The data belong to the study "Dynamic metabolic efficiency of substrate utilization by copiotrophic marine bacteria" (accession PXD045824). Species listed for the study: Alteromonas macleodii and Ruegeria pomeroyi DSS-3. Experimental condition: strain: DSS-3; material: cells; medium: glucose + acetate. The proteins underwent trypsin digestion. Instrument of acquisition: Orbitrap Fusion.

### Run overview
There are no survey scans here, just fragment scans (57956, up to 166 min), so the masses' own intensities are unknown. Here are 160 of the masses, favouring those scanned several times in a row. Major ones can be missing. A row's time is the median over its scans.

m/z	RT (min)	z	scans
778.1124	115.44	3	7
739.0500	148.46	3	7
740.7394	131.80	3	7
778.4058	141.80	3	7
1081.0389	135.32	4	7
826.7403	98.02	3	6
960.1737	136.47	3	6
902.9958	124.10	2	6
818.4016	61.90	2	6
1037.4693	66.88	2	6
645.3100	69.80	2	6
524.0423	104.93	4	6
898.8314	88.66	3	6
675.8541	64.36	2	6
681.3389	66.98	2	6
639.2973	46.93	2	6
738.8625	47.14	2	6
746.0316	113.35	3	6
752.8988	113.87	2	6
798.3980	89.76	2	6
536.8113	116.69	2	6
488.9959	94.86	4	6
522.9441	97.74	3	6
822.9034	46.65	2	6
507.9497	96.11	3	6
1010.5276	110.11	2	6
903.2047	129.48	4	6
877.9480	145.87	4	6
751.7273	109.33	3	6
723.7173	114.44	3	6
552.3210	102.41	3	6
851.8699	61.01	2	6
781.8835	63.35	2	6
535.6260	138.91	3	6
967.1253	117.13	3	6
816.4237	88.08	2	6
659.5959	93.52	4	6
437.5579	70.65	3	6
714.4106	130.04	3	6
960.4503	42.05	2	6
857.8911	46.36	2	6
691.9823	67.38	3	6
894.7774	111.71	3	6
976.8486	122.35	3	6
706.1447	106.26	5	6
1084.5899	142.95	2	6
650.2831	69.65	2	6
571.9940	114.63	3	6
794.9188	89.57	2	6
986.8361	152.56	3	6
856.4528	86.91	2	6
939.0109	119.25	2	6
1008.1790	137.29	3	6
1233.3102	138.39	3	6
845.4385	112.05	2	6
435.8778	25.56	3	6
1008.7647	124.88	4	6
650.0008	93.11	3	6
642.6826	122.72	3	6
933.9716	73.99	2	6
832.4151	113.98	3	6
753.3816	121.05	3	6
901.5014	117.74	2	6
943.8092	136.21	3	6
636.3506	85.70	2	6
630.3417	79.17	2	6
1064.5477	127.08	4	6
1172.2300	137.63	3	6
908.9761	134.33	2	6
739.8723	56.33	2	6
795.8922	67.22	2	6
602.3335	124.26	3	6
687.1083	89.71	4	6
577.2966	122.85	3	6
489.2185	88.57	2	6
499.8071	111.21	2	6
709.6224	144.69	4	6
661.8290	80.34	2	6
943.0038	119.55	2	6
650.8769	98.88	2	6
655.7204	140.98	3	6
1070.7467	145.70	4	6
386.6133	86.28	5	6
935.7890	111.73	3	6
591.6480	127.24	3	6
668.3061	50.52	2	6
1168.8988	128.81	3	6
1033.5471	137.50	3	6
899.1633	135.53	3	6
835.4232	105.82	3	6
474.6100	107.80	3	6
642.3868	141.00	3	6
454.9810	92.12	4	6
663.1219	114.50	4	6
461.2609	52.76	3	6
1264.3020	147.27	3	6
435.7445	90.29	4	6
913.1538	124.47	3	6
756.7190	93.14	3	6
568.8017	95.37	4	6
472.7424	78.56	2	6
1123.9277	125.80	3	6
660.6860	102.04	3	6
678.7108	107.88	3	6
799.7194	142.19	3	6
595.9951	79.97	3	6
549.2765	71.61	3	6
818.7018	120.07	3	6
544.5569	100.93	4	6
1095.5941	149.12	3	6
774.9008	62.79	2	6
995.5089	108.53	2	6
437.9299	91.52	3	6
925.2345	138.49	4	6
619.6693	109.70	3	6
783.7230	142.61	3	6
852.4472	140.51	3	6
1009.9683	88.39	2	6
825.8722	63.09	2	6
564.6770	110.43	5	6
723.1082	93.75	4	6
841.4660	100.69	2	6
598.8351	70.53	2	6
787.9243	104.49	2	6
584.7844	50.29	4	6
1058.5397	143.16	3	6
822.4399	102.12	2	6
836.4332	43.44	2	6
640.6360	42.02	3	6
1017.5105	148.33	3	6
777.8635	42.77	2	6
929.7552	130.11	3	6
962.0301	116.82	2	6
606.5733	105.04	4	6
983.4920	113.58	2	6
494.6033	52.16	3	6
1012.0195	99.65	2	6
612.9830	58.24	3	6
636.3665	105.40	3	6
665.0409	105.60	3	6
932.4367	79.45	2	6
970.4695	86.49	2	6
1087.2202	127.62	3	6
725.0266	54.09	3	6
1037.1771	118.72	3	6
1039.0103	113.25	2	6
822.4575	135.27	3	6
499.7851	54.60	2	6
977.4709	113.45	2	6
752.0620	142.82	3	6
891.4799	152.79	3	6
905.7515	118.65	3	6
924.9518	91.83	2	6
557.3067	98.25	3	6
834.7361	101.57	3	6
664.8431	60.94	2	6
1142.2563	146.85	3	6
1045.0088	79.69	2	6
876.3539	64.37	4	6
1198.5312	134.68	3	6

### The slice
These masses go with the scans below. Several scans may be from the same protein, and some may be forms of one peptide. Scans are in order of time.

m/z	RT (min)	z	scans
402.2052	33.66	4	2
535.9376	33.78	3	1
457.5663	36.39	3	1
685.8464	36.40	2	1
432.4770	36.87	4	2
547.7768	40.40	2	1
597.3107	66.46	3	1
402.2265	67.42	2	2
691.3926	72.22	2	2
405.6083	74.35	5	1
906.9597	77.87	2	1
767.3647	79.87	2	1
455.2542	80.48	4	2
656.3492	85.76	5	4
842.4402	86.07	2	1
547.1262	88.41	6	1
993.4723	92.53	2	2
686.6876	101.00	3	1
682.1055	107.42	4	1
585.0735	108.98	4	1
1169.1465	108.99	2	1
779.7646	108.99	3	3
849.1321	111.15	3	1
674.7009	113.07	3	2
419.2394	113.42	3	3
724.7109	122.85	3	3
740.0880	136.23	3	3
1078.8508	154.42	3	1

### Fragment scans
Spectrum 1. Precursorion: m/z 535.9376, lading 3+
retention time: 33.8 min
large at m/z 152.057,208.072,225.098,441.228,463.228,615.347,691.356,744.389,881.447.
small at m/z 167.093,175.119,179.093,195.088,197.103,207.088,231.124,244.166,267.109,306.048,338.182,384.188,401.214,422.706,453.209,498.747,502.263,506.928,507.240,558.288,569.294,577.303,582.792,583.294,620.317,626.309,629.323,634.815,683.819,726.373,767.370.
Proposed peptide: SHIDGSKHELTPER
Confidence: firm
From: Queuine tRNA-ribosyltransferase (tgt, Q5LQ80)
Matched peaks:
m/z 175.119: y1
m/z 401.214: y3
m/z 502.263: y4
m/z 615.347: y5
m/z 744.389: y6
m/z 881.447: y7
m/z 441.228: y7^2
m/z 577.303: y10^2
m/z 634.815: y11^2
m/z 691.356: y12^2
m/z 506.928: y13^3
m/z 225.098: b2
m/z 338.182: b3
m/z 453.209: b4
m/z 384.188: y3-NH3
m/z 726.373: y6-H2O
m/z 207.088: b2-H2O
m/z 422.706: b8-H2O^2
m/z 197.103: a2
m/z 267.109: int HE

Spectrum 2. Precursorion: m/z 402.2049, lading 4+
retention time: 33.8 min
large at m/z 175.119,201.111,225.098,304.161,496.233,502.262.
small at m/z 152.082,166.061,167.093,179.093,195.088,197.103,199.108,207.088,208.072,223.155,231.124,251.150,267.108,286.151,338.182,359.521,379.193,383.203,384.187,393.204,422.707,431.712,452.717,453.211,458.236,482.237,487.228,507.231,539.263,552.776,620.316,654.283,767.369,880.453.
The same neutral mass as scan 1, in a different charge state and at about the same time. The peaks in common include that scan's b2, b3, b4, y1 and y4.
Proposed peptide: SHIDGSKHELTPER
Confidence: firm
From: Queuine tRNA-ribosyltransferase (tgt, Q5LQ80)
Matched peaks:
m/z 175.119: y1
m/z 304.161: y2
m/z 201.111: y3^2
m/z 502.262: y4
m/z 225.098: b2
m/z 338.182: b3
m/z 453.211: b4
m/z 431.712: b8^2
m/z 496.233: b9^2
m/z 552.776: b10^2
m/z 286.151: y2-H2O
m/z 383.203: y3-H2O
m/z 384.187: y3-NH3
m/z 207.088: b2-H2O
m/z 422.707: b8-H2O^2
m/z 487.228: b9-H2O^2
m/z 197.103: a2
m/z 199.108: int TP
m/z 223.155: int HI-CO
m/z 251.150: int HI
m/z 267.108: int HE
m/z 482.237: int SKHE

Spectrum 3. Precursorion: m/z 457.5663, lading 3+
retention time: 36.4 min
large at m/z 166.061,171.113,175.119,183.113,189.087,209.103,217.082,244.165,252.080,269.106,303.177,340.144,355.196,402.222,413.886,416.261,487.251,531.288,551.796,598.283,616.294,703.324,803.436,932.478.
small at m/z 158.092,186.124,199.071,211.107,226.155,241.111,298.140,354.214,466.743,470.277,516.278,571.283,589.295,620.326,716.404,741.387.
Proposed peptide: MHAVESGKDLGAR
Confidence: firm
From: Hydantoin utilization protein, putative (SPO1695, Q5LSS1)
Matched peaks:
m/z 175.119: y1
m/z 303.177: y3
m/z 416.261: y4
m/z 531.288: y5
m/z 716.404: y7
m/z 803.436: y8
m/z 402.222: y8^2
m/z 932.478: y9
m/z 466.743: y9^2
m/z 516.278: y10^2
m/z 551.796: y11^2
m/z 620.326: y12^2
m/z 413.886: y12^3
m/z 269.106: b2
m/z 340.144: b3
m/z 158.092: y1-NH3
m/z 211.107: b4-H2O^2
m/z 241.111: a2
m/z 171.113: int AV
m/z 186.124: int GK
m/z 189.087: int ES-CO
m/z 199.071: int ES-H2O
m/z 209.103: int HA
m/z 217.082: int ES

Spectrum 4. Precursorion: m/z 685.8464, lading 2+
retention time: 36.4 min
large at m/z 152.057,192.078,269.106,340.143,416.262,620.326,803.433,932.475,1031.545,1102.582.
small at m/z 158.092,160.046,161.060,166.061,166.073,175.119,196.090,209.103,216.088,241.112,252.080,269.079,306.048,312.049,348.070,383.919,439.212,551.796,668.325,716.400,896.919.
The same neutral mass as scan 3, in a different charge state and at about the same time. The peaks in common include scan 3's b3, y1, y4, y7, y8, y9, y11^2 and y12^2.
Proposed peptide: MHAVESGKDLGAR
Confidence: firm
From: Hydantoin utilization protein, putative (SPO1695, Q5LSS1)
Matched peaks:
m/z 175.119: y1
m/z 416.262: y4
m/z 716.400: y7
m/z 803.433: y8
m/z 932.475: y9
m/z 1031.545: y10
m/z 1102.582: y11
m/z 551.796: y11^2
m/z 620.326: y12^2
m/z 269.106: b2
m/z 340.143: b3
m/z 439.212: b4
m/z 158.092: y1-NH3
m/z 241.112: a2
m/z 209.103: int HA

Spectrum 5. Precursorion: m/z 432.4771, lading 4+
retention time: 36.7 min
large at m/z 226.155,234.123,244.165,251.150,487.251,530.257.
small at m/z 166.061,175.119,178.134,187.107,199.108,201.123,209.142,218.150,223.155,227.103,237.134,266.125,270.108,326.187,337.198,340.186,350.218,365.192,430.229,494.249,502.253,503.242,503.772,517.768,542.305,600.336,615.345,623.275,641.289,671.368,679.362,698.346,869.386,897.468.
Proposed peptide: LHVAGHPEGNKDIDPK
Confidence: good
From: MetFprotein-like protein (SPO1862, Q5LSA6)
Matched peaks:
m/z 244.165: y2
m/z 251.150: b2
m/z 350.218: b3
m/z 615.345: b6
m/z 226.155: y2-H2O
m/z 223.155: a2
m/z 266.125: int AGH
m/z 365.192: int HVAG
m/z 641.289: int PEGNKD
Likely also present: KNGTEPALGPDAK/3 at m/z 433.23, with y2 218.150, y4 430.229, y5 487.251, b5 530.257, y6 600.336, y7 671.368, b7 698.346, y9 897.468

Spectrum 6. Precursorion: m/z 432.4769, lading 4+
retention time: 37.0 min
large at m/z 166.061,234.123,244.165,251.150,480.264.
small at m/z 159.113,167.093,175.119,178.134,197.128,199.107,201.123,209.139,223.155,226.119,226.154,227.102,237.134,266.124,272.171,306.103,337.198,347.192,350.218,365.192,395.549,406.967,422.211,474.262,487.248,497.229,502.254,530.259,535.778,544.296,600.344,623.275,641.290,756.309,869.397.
Same precursor as scan 5 and at about the same time. The peaks in common include that scan's b2, b3 and y2.
Proposed peptide: LHVAGHPEGNKDIDPK
Confidence: tentative
From: MetFprotein-like protein (SPO1862, Q5LSA6), if the peptide is right
Matched peaks:
m/z 244.165: y2
m/z 251.150: b2
m/z 350.218: b3
m/z 226.154: y2-H2O
m/z 223.155: a2
m/z 266.124: int AGH
m/z 365.192: int HVAG
m/z 641.290: int PEGNKD

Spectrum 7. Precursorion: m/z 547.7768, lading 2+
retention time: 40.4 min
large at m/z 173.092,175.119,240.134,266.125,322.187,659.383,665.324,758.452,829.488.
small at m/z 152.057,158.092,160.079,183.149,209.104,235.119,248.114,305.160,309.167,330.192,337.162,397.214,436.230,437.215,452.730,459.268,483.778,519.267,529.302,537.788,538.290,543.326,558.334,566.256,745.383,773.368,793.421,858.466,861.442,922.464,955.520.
Proposed peptide: TAEKVEDFR
Confidence: firm
From: MetFprotein-like protein (SPO1862, Q5LSA6)
Matched peaks:
m/z 175.119: y1
m/z 322.187: y2
m/z 437.215: y3
m/z 566.256: y4
m/z 665.324: y5
m/z 793.421: y6
m/z 397.214: y6^2
m/z 922.464: y7
m/z 173.092: b2
m/z 529.302: b5
m/z 773.368: b7
m/z 158.092: y1-NH3
m/z 305.160: y2-NH3
m/z 452.730: y7-H2O^2
Likely also present: AGHAVTVLGNR/2 at m/z 547.81, with b3 266.125, b4 337.162, b5 436.230, y4 459.268, y5 558.334, y6 659.383, y7 758.452, y8 829.488

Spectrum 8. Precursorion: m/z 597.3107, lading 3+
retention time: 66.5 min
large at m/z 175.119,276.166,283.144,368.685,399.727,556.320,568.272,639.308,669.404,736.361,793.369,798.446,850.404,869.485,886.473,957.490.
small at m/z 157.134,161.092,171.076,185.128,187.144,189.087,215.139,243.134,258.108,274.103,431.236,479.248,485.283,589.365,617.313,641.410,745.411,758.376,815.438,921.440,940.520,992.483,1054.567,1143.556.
Proposed peptide: RGASIALEAANPAYETR
Confidence: firm
From: LexA repressor (lexA, Q5LRH4)
Matched peaks:
m/z 175.119: y1
m/z 276.166: y2
m/z 568.272: y4
m/z 639.308: y5
m/z 736.361: y6
m/z 368.685: y6^2
m/z 850.404: y7
m/z 921.440: y8
m/z 992.483: y9
m/z 485.283: b5
m/z 556.320: b6
m/z 669.404: b7
m/z 798.446: b8
m/z 399.727: b8^2
m/z 869.485: b9
m/z 940.520: b10
m/z 1054.567: b11
m/z 641.410: a7
m/z 157.134: int IA-CO
m/z 185.128: int IA
m/z 215.139: int LE-CO
m/z 243.134: int LE
Likely also present: STSADALGEPDKWGQAR/3 at m/z 596.95, with b2 189.087, y4 431.236, y5 617.313, y6 745.411, y8 957.490, y10 1143.556

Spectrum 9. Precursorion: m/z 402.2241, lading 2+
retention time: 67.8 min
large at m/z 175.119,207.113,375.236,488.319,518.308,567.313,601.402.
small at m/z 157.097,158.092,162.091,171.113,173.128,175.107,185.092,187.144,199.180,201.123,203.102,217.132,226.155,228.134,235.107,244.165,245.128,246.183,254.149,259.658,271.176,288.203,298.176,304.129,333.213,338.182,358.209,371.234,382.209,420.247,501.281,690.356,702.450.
Proposed peptide: IGDPFVR
Confidence: good
From: histidine kinase (regB, Q5LLQ5)
Matched peaks:
m/z 175.119: y1
m/z 518.308: y4
m/z 259.658: y4^2
m/z 690.356: y6
m/z 171.113: b2
m/z 158.092: y1-NH3
m/z 501.281: y4-NH3
Likely also present: TTILSIR/2 at m/z 402.25, with b2 203.102, y2 288.203, y3 375.236, y4 488.319, y5 601.402, y6 702.450

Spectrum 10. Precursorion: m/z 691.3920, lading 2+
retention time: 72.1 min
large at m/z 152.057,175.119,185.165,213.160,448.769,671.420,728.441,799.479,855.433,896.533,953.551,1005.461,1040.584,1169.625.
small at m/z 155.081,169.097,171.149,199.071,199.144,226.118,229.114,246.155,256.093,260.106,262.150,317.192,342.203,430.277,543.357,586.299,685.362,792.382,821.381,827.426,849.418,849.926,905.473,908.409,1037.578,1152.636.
Proposed peptide: LVESGPAGGAILAAR
Confidence: firm
From: Hydantoin utilization protein, putative (SPO1695, Q5LSS1)
Matched peaks:
m/z 175.119: y1
m/z 246.155: y2
m/z 317.192: y3
m/z 430.277: y4
m/z 543.357: y5
m/z 671.420: y7
m/z 728.441: y8
m/z 799.479: y9
m/z 896.533: y10
m/z 448.769: y10^2
m/z 953.551: y11
m/z 1040.584: y12
m/z 1169.625: y13
m/z 213.160: b2
m/z 342.203: b3
m/z 185.165: a2
m/z 155.081: int GP
m/z 169.097: int PA
m/z 226.118: int GPA

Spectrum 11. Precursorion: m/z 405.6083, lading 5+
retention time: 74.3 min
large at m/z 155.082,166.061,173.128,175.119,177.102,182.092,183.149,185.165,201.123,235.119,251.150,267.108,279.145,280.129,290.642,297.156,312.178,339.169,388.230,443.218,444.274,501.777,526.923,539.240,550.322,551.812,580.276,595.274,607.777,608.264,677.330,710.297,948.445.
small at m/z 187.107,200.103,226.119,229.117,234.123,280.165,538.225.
Proposed peptide: QAPLSTVIHEAAEPHMHR
Confidence: firm
From: histidine kinase (regB, Q5LLQ5)
Matched peaks:
m/z 175.119: y1
m/z 312.178: y2
m/z 443.218: y3
m/z 580.276: y4
m/z 290.642: y4^2
m/z 677.330: y5
m/z 339.169: y5^2
m/z 948.445: y8
m/z 607.777: y10^2
m/z 200.103: b2
m/z 297.156: b3
m/z 182.092: b2-H2O
m/z 279.145: b3-H2O
m/z 280.129: b3-NH3
m/z 173.128: int LS-CO
m/z 201.123: int LS
m/z 235.119: int PH
m/z 251.150: int IH
m/z 267.108: int HE

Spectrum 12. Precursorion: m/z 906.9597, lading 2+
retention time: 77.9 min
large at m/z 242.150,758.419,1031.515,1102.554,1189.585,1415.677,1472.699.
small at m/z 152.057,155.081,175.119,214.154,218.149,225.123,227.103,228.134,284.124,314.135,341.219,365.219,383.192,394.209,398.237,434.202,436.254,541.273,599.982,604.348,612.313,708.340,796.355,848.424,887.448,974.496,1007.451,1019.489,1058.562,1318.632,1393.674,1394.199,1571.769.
Proposed peptide: IQVGPESAGSEPGPAAFAK
Confidence: firm
From: Hydantoin utilization protein, putative (SPO1695, Q5LSS1)
Matched peaks:
m/z 218.149: y2
m/z 365.219: y3
m/z 436.254: y4
m/z 604.348: y6
m/z 758.419: y8
m/z 974.496: y10
m/z 1031.515: y11
m/z 1102.554: y12
m/z 1189.585: y13
m/z 1318.632: y14
m/z 1415.677: y15
m/z 708.340: y15^2
m/z 1472.699: y16
m/z 1571.769: y17
m/z 242.150: b2
m/z 341.219: b3
m/z 398.237: b4
m/z 225.123: b2-NH3
m/z 214.154: a2
m/z 155.081: int GP
m/z 227.103: int PE
m/z 228.134: int QV
m/z 284.124: int GPE
m/z 314.135: int PES
m/z 383.192: int VGPE
m/z 394.209: int PGPAA
m/z 541.273: int PGPAAF

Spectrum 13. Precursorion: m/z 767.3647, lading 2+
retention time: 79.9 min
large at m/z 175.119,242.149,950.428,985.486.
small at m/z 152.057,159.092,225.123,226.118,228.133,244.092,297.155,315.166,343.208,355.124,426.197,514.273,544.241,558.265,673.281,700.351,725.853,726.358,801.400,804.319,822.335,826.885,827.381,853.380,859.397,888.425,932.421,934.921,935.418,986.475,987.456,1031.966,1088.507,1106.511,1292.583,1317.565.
Proposed peptide: LQADGVPPSFDEMK
Confidence: good
From: LexA repressor (lexA, Q5LRH4)
Matched peaks:
m/z 853.380: y7
m/z 950.428: y8
m/z 1106.511: y10
m/z 1292.583: y12
m/z 242.149: b2
m/z 932.421: y8-H2O
m/z 1088.507: y10-H2O
m/z 225.123: b2-NH3
m/z 244.092: int ADG
m/z 544.241: int PPSFD
m/z 673.281: int PPSFDE
Likely also present: ASGDARPGFVEDDPSTWGNPAR/3 at m/z 768.02, with y1 175.119, y3 343.208, y5 514.273, b6 558.265, y6 700.351, y7 801.400, y9 985.486, b13 1317.565

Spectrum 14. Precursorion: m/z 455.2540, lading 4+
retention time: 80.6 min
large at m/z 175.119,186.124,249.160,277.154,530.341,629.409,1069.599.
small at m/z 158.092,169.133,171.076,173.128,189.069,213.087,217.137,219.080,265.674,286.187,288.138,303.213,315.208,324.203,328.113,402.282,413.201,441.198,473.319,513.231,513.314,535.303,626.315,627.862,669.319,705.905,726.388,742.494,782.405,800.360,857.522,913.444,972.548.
Proposed peptide: YLMGVGKPDDIVGAVKR
Confidence: firm
From: Queuine tRNA-ribosyltransferase (tgt, Q5LQ80)
Matched peaks:
m/z 175.119: y1
m/z 303.213: y2
m/z 402.282: y3
m/z 473.319: y4
m/z 530.341: y5
m/z 265.674: y5^2
m/z 629.409: y6
m/z 315.208: y6^2
m/z 742.494: y7
m/z 857.522: y8
m/z 972.548: y9
m/z 1069.599: y10
m/z 535.303: y10^2
m/z 627.862: y12^2
m/z 705.905: y14^2
m/z 277.154: b2
m/z 158.092: y1-NH3
m/z 286.187: y2-NH3
m/z 513.314: y5-NH3
m/z 249.160: a2
m/z 186.124: int GK
m/z 189.069: int MG
m/z 213.087: int PD
m/z 288.138: int MGV
m/z 328.113: int PDD
m/z 441.198: int PDDI

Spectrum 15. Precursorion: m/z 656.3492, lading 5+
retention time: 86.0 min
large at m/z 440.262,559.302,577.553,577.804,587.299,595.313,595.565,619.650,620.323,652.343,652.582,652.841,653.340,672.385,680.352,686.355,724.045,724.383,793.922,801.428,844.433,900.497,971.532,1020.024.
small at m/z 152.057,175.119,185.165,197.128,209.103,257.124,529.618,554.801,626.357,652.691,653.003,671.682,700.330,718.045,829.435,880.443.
Proposed peptide: VIDGDRPDRPRPANAEPVTIHAVELPVMGR
Confidence: good
From: LexA repressor (lexA, Q5LRH4)
Matched peaks:
m/z 175.119: y1
m/z 559.302: y5
m/z 672.385: y6
m/z 801.428: y7
m/z 900.497: y8
m/z 971.532: y9
m/z 554.801: y10^2
m/z 880.443: b16^2
m/z 587.299: b16^3
m/z 619.650: b17^3
m/z 686.355: b19^3
m/z 724.045: b20^3
m/z 1020.024: b19-H2O^2
m/z 185.165: a2
m/z 197.128: int PV
m/z 209.103: int HA
m/z 257.124: int ANA
m/z 724.383: b20^3 isotope

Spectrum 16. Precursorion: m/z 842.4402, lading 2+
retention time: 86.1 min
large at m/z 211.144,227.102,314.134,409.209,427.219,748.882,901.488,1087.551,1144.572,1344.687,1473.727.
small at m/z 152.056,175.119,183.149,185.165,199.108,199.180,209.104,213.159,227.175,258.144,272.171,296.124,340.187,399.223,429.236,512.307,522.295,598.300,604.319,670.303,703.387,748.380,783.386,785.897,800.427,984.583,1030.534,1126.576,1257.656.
Proposed peptide: LPESLGGEPTVGFQPR
Confidence: firm
From: LexA repressor (lexA, Q5LRH4)
Matched peaks:
m/z 175.119: y1
m/z 272.171: y2
m/z 604.319: y5
m/z 703.387: y6
m/z 901.488: y8
m/z 1030.534: y9
m/z 1087.551: y10
m/z 1144.572: y11
m/z 1257.656: y12
m/z 1344.687: y13
m/z 1473.727: y14
m/z 785.897: y15^2
m/z 211.144: b2
m/z 340.187: b3
m/z 427.219: b4
m/z 783.386: b8
m/z 409.209: b4-H2O
m/z 522.295: b5-H2O
m/z 183.149: a2
m/z 399.223: a4
m/z 199.108: int PT
m/z 227.102: int PE
m/z 258.144: int SLG
m/z 296.124: int PES-H2O
m/z 314.134: int PES

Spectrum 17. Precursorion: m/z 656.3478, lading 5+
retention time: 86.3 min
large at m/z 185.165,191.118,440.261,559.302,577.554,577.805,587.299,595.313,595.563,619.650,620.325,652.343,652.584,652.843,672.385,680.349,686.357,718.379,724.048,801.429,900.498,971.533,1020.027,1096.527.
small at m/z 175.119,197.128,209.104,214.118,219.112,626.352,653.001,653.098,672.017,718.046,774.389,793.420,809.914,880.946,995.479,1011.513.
Same precursor as scan 15 and at about the same time. The peaks in common include that scan's b19^3, b20^3, y1, y5, y6, y7, y8 and y9.
Proposed peptide: VIDGDRPDRPRPANAEPVTIHAVELPVMGR
Confidence: good
From: LexA repressor (lexA, Q5LRH4)
Matched peaks:
m/z 175.119: y1
m/z 559.302: y5
m/z 672.385: y6
m/z 801.429: y7
m/z 900.498: y8
m/z 971.533: y9
m/z 587.299: b16^3
m/z 619.650: b17^3
m/z 686.357: b19^3
m/z 724.048: b20^3
m/z 793.420: b22^3
m/z 1020.027: b19-H2O^2
m/z 185.165: a2
m/z 197.128: int PV
m/z 209.104: int HA

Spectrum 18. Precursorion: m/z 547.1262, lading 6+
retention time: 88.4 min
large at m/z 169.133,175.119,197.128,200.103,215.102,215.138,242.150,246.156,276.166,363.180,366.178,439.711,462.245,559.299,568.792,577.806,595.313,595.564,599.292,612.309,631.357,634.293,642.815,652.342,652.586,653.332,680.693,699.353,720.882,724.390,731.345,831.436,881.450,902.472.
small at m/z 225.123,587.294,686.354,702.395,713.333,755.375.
Same neutral mass as scan 15, in a different charge state, but 2 min later. Shared peaks include scan 15's b16^3, b19^3, y1 and y5.
Proposed peptide: VIDGDRPDRPRPANAEPVTIHAVELPVMGR
Confidence: tentative
From: LexA repressor (lexA, Q5LRH4), if the peptide is right
Matched peaks:
m/z 175.119: y1
m/z 363.180: y3
m/z 462.245: y4
m/z 559.299: y5
m/z 587.294: b16^3
m/z 686.354: b19^3
m/z 702.395: y13-H2O^2

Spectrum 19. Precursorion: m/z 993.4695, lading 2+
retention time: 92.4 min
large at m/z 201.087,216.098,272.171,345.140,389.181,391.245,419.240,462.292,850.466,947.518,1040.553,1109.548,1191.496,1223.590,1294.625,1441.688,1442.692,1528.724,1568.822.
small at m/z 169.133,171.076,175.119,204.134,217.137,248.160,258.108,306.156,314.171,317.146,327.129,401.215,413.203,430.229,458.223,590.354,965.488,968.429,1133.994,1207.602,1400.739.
Proposed peptide: SGAELSFANGSDPYQTLTK
Confidence: good
From: histidine kinase (regB, Q5LLQ5)
Matched peaks:
m/z 248.160: y2
m/z 462.292: y4
m/z 590.354: y5
m/z 850.466: y7
m/z 965.488: y8
m/z 1109.548: y10
m/z 1223.590: y11
m/z 1294.625: y12
m/z 1441.688: y13
m/z 1528.724: y14
m/z 216.098: b3
m/z 345.140: b4
m/z 458.223: b5
m/z 327.129: b4-H2O
m/z 317.146: a4
m/z 430.229: a5
m/z 201.087: int AE
m/z 258.108: int GAE
m/z 314.171: int AEL
m/z 389.181: int PYQ
m/z 1442.692: y13 isotope
Likely also present: IPAHPAPQLDPGYAELLGK/2 at m/z 994.03, with y2 204.134, b4 419.240, y9 947.518, b10 1040.553, y13 1400.739, y15 1568.822

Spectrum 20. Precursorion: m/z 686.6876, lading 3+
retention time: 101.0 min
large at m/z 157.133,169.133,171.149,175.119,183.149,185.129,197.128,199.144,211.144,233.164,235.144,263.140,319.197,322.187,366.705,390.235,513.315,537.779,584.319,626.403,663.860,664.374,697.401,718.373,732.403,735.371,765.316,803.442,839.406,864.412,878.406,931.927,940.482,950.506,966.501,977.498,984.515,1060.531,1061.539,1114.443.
Proposed peptide: VYIAHIEGTPIEDMVATAK
Confidence: firm
From: MetFprotein-like protein (SPO1862, Q5LSA6)
Matched peaks:
m/z 319.197: y3
m/z 390.235: y4
m/z 735.371: y7
m/z 864.412: y8
m/z 977.498: y9
m/z 537.779: y10^2
m/z 263.140: b2
m/z 584.319: b5
m/z 697.401: b6
m/z 984.515: b9
m/z 966.501: b9-H2O
m/z 235.144: a2
m/z 322.187: int IAH

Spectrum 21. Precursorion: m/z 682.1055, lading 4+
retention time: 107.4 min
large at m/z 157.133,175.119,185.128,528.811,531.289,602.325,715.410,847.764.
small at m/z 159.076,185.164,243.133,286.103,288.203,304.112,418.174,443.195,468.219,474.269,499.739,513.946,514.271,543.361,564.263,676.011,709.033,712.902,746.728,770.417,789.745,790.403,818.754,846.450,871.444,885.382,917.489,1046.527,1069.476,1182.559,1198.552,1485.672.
Proposed peptide: LASSELVEELDDRPDLREDAALIR
Confidence: firm
From: histidine kinase (regB, Q5LLQ5)
Matched peaks:
m/z 175.119: y1
m/z 288.203: y2
m/z 543.361: y5
m/z 528.811: y9^2
m/z 712.902: y12^2
m/z 770.417: y13^2
m/z 513.946: y13^3
m/z 676.011: y17^3
m/z 709.033: y18^3
m/z 746.728: y19^3
m/z 789.745: y20^3
m/z 818.754: y21^3
m/z 847.764: y22^3
m/z 871.444: y23^3
m/z 185.128: b2
m/z 157.133: a2
m/z 243.133: int EL
m/z 286.103: int SSE-H2O
m/z 304.112: int SSE
Likely also present: TGVC[Carbamidomethyl]PNQQIEAMIAGGEIR/3 at m/z 682.00, with b2 159.076, b4 418.174, y4 474.269, y5 531.289, y6 602.325, y7 715.410, y8 846.450, b8 885.382, y9 917.489, y10 1046.527, b11 1198.552

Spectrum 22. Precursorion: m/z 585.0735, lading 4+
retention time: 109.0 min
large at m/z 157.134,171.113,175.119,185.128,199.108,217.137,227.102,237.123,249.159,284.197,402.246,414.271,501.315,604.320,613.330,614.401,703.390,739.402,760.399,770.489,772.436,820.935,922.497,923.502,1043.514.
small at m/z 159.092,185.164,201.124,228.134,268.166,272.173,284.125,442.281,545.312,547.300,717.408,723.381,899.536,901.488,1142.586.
Compared with scan 16, the neutral mass is about 653.40 Da heavier. Recurring here: that scan's y1, y2, y5, y6 and y8.
Proposed peptide: AIEIVKLPESLGGEPTVGFQPR
Confidence: good
From: LexA repressor (lexA, Q5LRH4)
Matched peaks:
m/z 175.119: y1
m/z 272.173: y2
m/z 547.300: y4
m/z 604.320: y5
m/z 703.390: y6
m/z 901.488: y8
m/z 185.128: b2
m/z 157.134: a2
m/z 228.134: int LGG
m/z 284.125: int GEP

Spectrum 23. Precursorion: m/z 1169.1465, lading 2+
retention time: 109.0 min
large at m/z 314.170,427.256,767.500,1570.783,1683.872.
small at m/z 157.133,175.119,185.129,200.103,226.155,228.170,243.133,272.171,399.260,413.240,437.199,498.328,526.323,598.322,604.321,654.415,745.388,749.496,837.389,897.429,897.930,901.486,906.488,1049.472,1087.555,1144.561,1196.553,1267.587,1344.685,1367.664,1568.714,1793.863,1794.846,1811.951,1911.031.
Same neutral mass as scan 22, at another charge and at about the same time. The peaks in common include that scan's b2, y1, y2, y5 and y8.
Proposed peptide: AIEIVKLPESLGGEPTVGFQPR
Confidence: firm
From: LexA repressor (lexA, Q5LRH4)
Matched peaks:
m/z 175.119: y1
m/z 272.171: y2
m/z 604.321: y5
m/z 901.486: y8
m/z 1087.555: y10
m/z 1144.561: y11
m/z 1344.685: y13
m/z 1570.783: y15
m/z 1683.872: y16
m/z 1811.951: y17
m/z 906.488: y17^2
m/z 1911.031: y18
m/z 185.129: b2
m/z 314.170: b3
m/z 427.256: b4
m/z 526.323: b5
m/z 654.415: b6
m/z 767.500: b7
m/z 749.496: b7-H2O
m/z 157.133: a2
m/z 399.260: a4
m/z 498.328: a5
m/z 228.170: int VK
m/z 243.133: int IE

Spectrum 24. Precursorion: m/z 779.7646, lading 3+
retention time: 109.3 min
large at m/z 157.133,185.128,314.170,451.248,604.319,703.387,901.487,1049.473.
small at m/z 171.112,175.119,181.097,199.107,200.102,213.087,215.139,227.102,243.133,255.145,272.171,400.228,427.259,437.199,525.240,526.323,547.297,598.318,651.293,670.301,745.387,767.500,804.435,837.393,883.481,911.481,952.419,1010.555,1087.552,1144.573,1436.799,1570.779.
The same neutral mass as scan 23, at another charge and at about the same time. Recurring here: scan 23's b7, y1, y2, y5, y8, y10, y11 and y15.
Proposed peptide: AIEIVKLPESLGGEPTVGFQPR
Confidence: firm
From: LexA repressor (lexA, Q5LRH4)
Matched peaks:
m/z 175.119: y1
m/z 272.171: y2
m/z 400.228: y3
m/z 547.297: y4
m/z 604.319: y5
m/z 703.387: y6
m/z 804.435: y7
m/z 901.487: y8
m/z 451.248: y8^2
m/z 1087.552: y10
m/z 1144.573: y11
m/z 1570.779: y15
m/z 185.128: b2
m/z 314.170: b3
m/z 427.259: b4
m/z 526.323: b5
m/z 767.500: b7
m/z 1436.799: b14
m/z 255.145: y2-NH3
m/z 883.481: y8-H2O
m/z 157.133: a2
m/z 171.112: int LG
m/z 181.097: int PT-H2O
m/z 199.107: int PT
m/z 215.139: int IE-CO
m/z 227.102: int PE
m/z 243.133: int IE

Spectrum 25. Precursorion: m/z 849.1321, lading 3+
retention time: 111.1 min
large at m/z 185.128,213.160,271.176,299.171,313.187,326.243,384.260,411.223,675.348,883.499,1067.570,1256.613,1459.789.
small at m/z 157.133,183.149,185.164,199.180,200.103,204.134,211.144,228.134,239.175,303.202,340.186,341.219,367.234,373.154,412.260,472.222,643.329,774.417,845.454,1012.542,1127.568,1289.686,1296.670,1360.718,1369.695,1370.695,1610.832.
Proposed peptide: IAAGVPIEAISQVSHQVAVPGSMVGK
Confidence: good
From: LexA repressor (lexA, Q5LRH4)
Matched peaks:
m/z 204.134: y2
m/z 303.202: y3
m/z 675.348: y7
m/z 774.417: y8
m/z 845.454: y9
m/z 1296.670: y13
m/z 1610.832: y16
m/z 1067.570: y21^2
m/z 185.128: b2
m/z 313.187: b4
m/z 157.133: a2
m/z 200.103: int AAG
m/z 228.134: int AGV
m/z 299.171: int QVA
m/z 340.186: int PIE
m/z 367.234: int GVPI
m/z 373.154: int PGSM
m/z 411.223: int PIEA
m/z 472.222: int PGSMV
Likely also present: VLLIEDEPNIAEAIR/2 at m/z 847.97, with b2 213.160, b3 326.243, y8 883.499, y9 1012.542, y10 1127.568, y11 1256.613, y12 1369.695

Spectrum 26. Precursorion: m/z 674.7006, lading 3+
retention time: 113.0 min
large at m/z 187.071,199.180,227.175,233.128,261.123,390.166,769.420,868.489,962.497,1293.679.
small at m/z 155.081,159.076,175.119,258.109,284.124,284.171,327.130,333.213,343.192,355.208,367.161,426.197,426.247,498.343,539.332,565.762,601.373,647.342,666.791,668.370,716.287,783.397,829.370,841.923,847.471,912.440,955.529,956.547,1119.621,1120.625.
Proposed peptide: LLLPYEPNDVVTELAAHK
Confidence: firm
From: MetFprotein-like protein (SPO1862, Q5LSA6)
Matched peaks:
m/z 284.171: y2
m/z 355.208: y3
m/z 426.247: y4
m/z 539.332: y5
m/z 668.370: y6
m/z 769.420: y7
m/z 868.489: y8
m/z 1293.679: y12
m/z 647.342: y12^2
m/z 841.923: y15^2
m/z 227.175: b2
m/z 199.180: a2
m/z 233.128: int PY-CO
m/z 261.123: int PY
m/z 327.130: int PND
m/z 390.166: int PYE
m/z 426.197: int PNDV
m/z 716.287: int PYEPND

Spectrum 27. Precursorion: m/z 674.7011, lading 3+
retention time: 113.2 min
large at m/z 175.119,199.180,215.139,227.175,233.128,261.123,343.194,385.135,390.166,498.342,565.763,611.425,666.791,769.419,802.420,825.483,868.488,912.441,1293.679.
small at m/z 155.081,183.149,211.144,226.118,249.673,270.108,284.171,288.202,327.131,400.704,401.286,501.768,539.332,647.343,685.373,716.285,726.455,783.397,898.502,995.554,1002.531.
Same precursor as scan 26 and at about the same time. Shared peaks include scan 26's b2, y2, y5, y7, y8, y12 and y12^2.
Proposed peptide: LLLPYEPNDVVTELAAHK
Confidence: good
From: MetFprotein-like protein (SPO1862, Q5LSA6)
Matched peaks:
m/z 284.171: y2
m/z 539.332: y5
m/z 769.419: y7
m/z 868.488: y8
m/z 1293.679: y12
m/z 647.343: y12^2
m/z 227.175: b2
m/z 199.180: a2
m/z 327.131: int PND
m/z 390.166: int PYE
m/z 716.285: int PYEPND

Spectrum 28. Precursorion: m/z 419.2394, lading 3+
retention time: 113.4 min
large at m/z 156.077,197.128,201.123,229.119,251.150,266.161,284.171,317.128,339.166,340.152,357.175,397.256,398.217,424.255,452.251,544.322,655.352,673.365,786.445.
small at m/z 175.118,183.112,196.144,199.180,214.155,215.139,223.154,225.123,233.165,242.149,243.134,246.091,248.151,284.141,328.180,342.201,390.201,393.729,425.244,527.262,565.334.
Proposed peptide: QLDLLEFIHK
Confidence: firm
From: LexA repressor (lexA, Q5LRH4)
Matched peaks:
m/z 284.171: y2
m/z 397.256: y3
m/z 544.322: y4
m/z 673.365: y5
m/z 786.445: y6
m/z 393.729: y6^2
m/z 242.149: b2
m/z 357.175: b3
m/z 266.161: y2-H2O
m/z 655.352: y5-H2O
m/z 328.180: y5-H2O^2
m/z 225.123: b2-NH3
m/z 339.166: b3-H2O
m/z 340.152: b3-NH3
m/z 452.251: b4-H2O
m/z 565.334: b5-H2O
m/z 214.155: a2
m/z 201.123: int LD-CO
m/z 215.139: int LE-CO
m/z 223.154: int IH-CO
m/z 229.119: int LD
m/z 243.134: int LE
m/z 251.150: int IH
m/z 342.201: int LDL
m/z 390.201: int LEF
m/z 398.217: int FIH
m/z 527.262: int EFIH

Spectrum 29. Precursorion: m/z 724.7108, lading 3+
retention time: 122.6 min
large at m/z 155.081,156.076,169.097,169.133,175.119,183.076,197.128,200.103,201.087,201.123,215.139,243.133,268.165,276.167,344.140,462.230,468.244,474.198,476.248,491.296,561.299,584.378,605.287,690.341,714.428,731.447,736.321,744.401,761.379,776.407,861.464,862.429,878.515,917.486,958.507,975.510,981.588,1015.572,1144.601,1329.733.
Proposed peptide: AANPDFNITNVHFFPLGGIK
Confidence: good
From: MetFprotein-like protein (SPO1862, Q5LSA6)
Matched peaks:
m/z 584.378: y6
m/z 731.447: y7
m/z 878.515: y8
m/z 1015.572: y9
m/z 1329.733: y12
m/z 958.507: y17^2

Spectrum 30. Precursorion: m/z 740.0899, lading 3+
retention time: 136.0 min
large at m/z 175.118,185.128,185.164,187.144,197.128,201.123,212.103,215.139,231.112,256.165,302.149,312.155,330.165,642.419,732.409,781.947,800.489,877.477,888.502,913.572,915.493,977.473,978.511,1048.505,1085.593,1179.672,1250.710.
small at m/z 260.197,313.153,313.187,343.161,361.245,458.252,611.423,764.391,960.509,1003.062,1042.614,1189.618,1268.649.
Proposed peptide: LTDLGGVVAAAAHELGTPLATIK
Confidence: good
From: histidine kinase (regB, Q5LLQ5)
Matched peaks:
m/z 260.197: y2
m/z 361.245: y3
m/z 642.419: y6
m/z 800.489: y8
m/z 913.572: y9
m/z 1042.614: y10
m/z 1179.672: y11
m/z 1250.710: y12
m/z 732.409: y15^2
m/z 781.947: y16^2
m/z 888.502: y19^2
m/z 215.139: b2
m/z 330.165: b3
m/z 197.128: b2-H2O
m/z 312.155: b3-H2O
m/z 187.144: a2
m/z 185.128: int LA
m/z 256.165: int GVV
m/z 313.187: int GGVV
m/z 343.161: int DLGG

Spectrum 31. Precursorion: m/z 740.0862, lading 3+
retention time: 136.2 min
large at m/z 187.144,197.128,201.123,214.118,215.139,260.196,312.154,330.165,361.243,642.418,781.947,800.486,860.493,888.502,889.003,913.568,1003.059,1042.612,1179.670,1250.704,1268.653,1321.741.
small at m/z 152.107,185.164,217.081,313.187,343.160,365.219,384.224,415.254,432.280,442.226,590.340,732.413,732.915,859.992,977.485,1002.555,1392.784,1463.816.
Same precursor as scan 30 and at about the same time. Recurring here: scan 30's y8, y9, y10, y11, y12, y15^2, y16^2 and y19^2.
Proposed peptide: LTDLGGVVAAAAHELGTPLATIK
Confidence: firm
From: histidine kinase (regB, Q5LLQ5)
Matched peaks:
m/z 260.196: y2
m/z 361.243: y3
m/z 432.280: y4
m/z 642.418: y6
m/z 800.486: y8
m/z 913.568: y9
m/z 1042.612: y10
m/z 1179.670: y11
m/z 590.340: y11^2
m/z 1250.704: y12
m/z 1321.741: y13
m/z 1392.784: y14
m/z 1463.816: y15
m/z 732.413: y15^2
m/z 781.947: y16^2
m/z 859.992: y18^2
m/z 888.502: y19^2
m/z 1002.555: y21^2
m/z 215.139: b2
m/z 330.165: b3
m/z 415.254: y4-NH3
m/z 197.128: b2-H2O
m/z 312.154: b3-H2O
m/z 187.144: a2
m/z 214.118: int GGV
m/z 217.081: int TD
m/z 313.187: int GGVV
m/z 343.160: int DLGG
m/z 732.915: y15^2 isotope
m/z 860.493: y18^2 isotope
m/z 889.003: y19^2 isotope
m/z 1003.059: y21^2 isotope

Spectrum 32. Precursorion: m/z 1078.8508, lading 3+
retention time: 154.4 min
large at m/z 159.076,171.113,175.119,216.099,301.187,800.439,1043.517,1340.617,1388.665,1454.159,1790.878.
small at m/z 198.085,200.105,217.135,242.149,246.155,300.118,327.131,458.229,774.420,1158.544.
Proposed peptide: no reliable match

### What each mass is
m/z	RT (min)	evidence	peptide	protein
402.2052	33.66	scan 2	SHIDGSKHELTPER	tgt
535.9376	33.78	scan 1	SHIDGSKHELTPER	tgt
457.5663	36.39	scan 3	MHAVESGKDLGAR	Hydantoin utilization protein, putative (Q5LSS1)
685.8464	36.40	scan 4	MHAVESGKDLGAR	Hydantoin utilization protein, putative (Q5LSS1)
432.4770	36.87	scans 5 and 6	LHVAGHPEGNKDIDPK	MetFprotein-like protein (Q5LSA6)
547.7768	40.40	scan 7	TAEKVEDFR	MetFprotein-like protein (Q5LSA6)
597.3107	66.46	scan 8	RGASIALEAANPAYETR	lexA
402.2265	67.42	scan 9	IGDPFVR	regB
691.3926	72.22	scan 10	LVESGPAGGAILAAR	Hydantoin utilization protein, putative (Q5LSS1)
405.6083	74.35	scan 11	QAPLSTVIHEAAEPHMHR	regB
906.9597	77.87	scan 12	IQVGPESAGSEPGPAAFAK	Hydantoin utilization protein, putative (Q5LSS1)
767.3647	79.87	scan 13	LQADGVPPSFDEMK	lexA
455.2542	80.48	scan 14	YLMGVGKPDDIVGAVKR	tgt
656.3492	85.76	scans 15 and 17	VIDGDRPDRPRPANAEPVTIHAVELPVMGR	lexA
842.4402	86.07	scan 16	LPESLGGEPTVGFQPR	lexA
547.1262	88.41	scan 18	VIDGDRPDRPRPANAEPVTIHAVELPVMGR (uncertain)	lexA, if the peptide is right
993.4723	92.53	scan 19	SGAELSFANGSDPYQTLTK	regB
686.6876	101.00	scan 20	VYIAHIEGTPIEDMVATAK	MetFprotein-like protein (Q5LSA6)
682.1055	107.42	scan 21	LASSELVEELDDRPDLREDAALIR	regB
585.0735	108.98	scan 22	AIEIVKLPESLGGEPTVGFQPR	lexA
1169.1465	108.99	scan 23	AIEIVKLPESLGGEPTVGFQPR	lexA
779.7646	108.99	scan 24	AIEIVKLPESLGGEPTVGFQPR	lexA
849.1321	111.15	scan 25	IAAGVPIEAISQVSHQVAVPGSMVGK	lexA
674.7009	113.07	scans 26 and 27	LLLPYEPNDVVTELAAHK	MetFprotein-like protein (Q5LSA6)
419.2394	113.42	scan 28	QLDLLEFIHK	lexA
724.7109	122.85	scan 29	AANPDFNITNVHFFPLGGIK	MetFprotein-like protein (Q5LSA6)
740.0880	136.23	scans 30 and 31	LTDLGGVVAAAAHELGTPLATIK	regB
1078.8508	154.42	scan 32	not assigned	-

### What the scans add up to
- Scans 1, 2 and 14: 2 peptides of Queuine tRNA-ribosyltransferase (tgt, Q5LQ80). These scans cover residues 117-130 and 245-261 of its 376 residues.
- Scans 3, 4, 10 and 12: 3 peptides of Hydantoin utilization protein, putative (SPO1695, Q5LSS1). These scans cover residues 263-277, 355-373 and 444-456 of its 699 residues.
- Scans 5, 7, 20, 26, 27 and 29: 5 peptides of MetFprotein-like protein (SPO1862, Q5LSA6). These scans cover residues 36-44, 53-71, 145-160 and 252-289 of its 309 residues. Scan 6 may belong here too.
- Scans 8, 13, 15, 16, 17, 22, 23, 24, 25 and 28: 7 peptides of LexA repressor (lexA, Q5LRH4). These scans cover residues 6-15, 17-30, 63-140 and 195-211 of its 231 residues. Scan 18 may belong here too.
- Scans 9, 11, 19, 21, 30 and 31: 5 peptides of histidine kinase (regB, Q5LLQ5). These scans cover residues 209-255, 280-297, 373-379 and 410-428 of its 465 residues.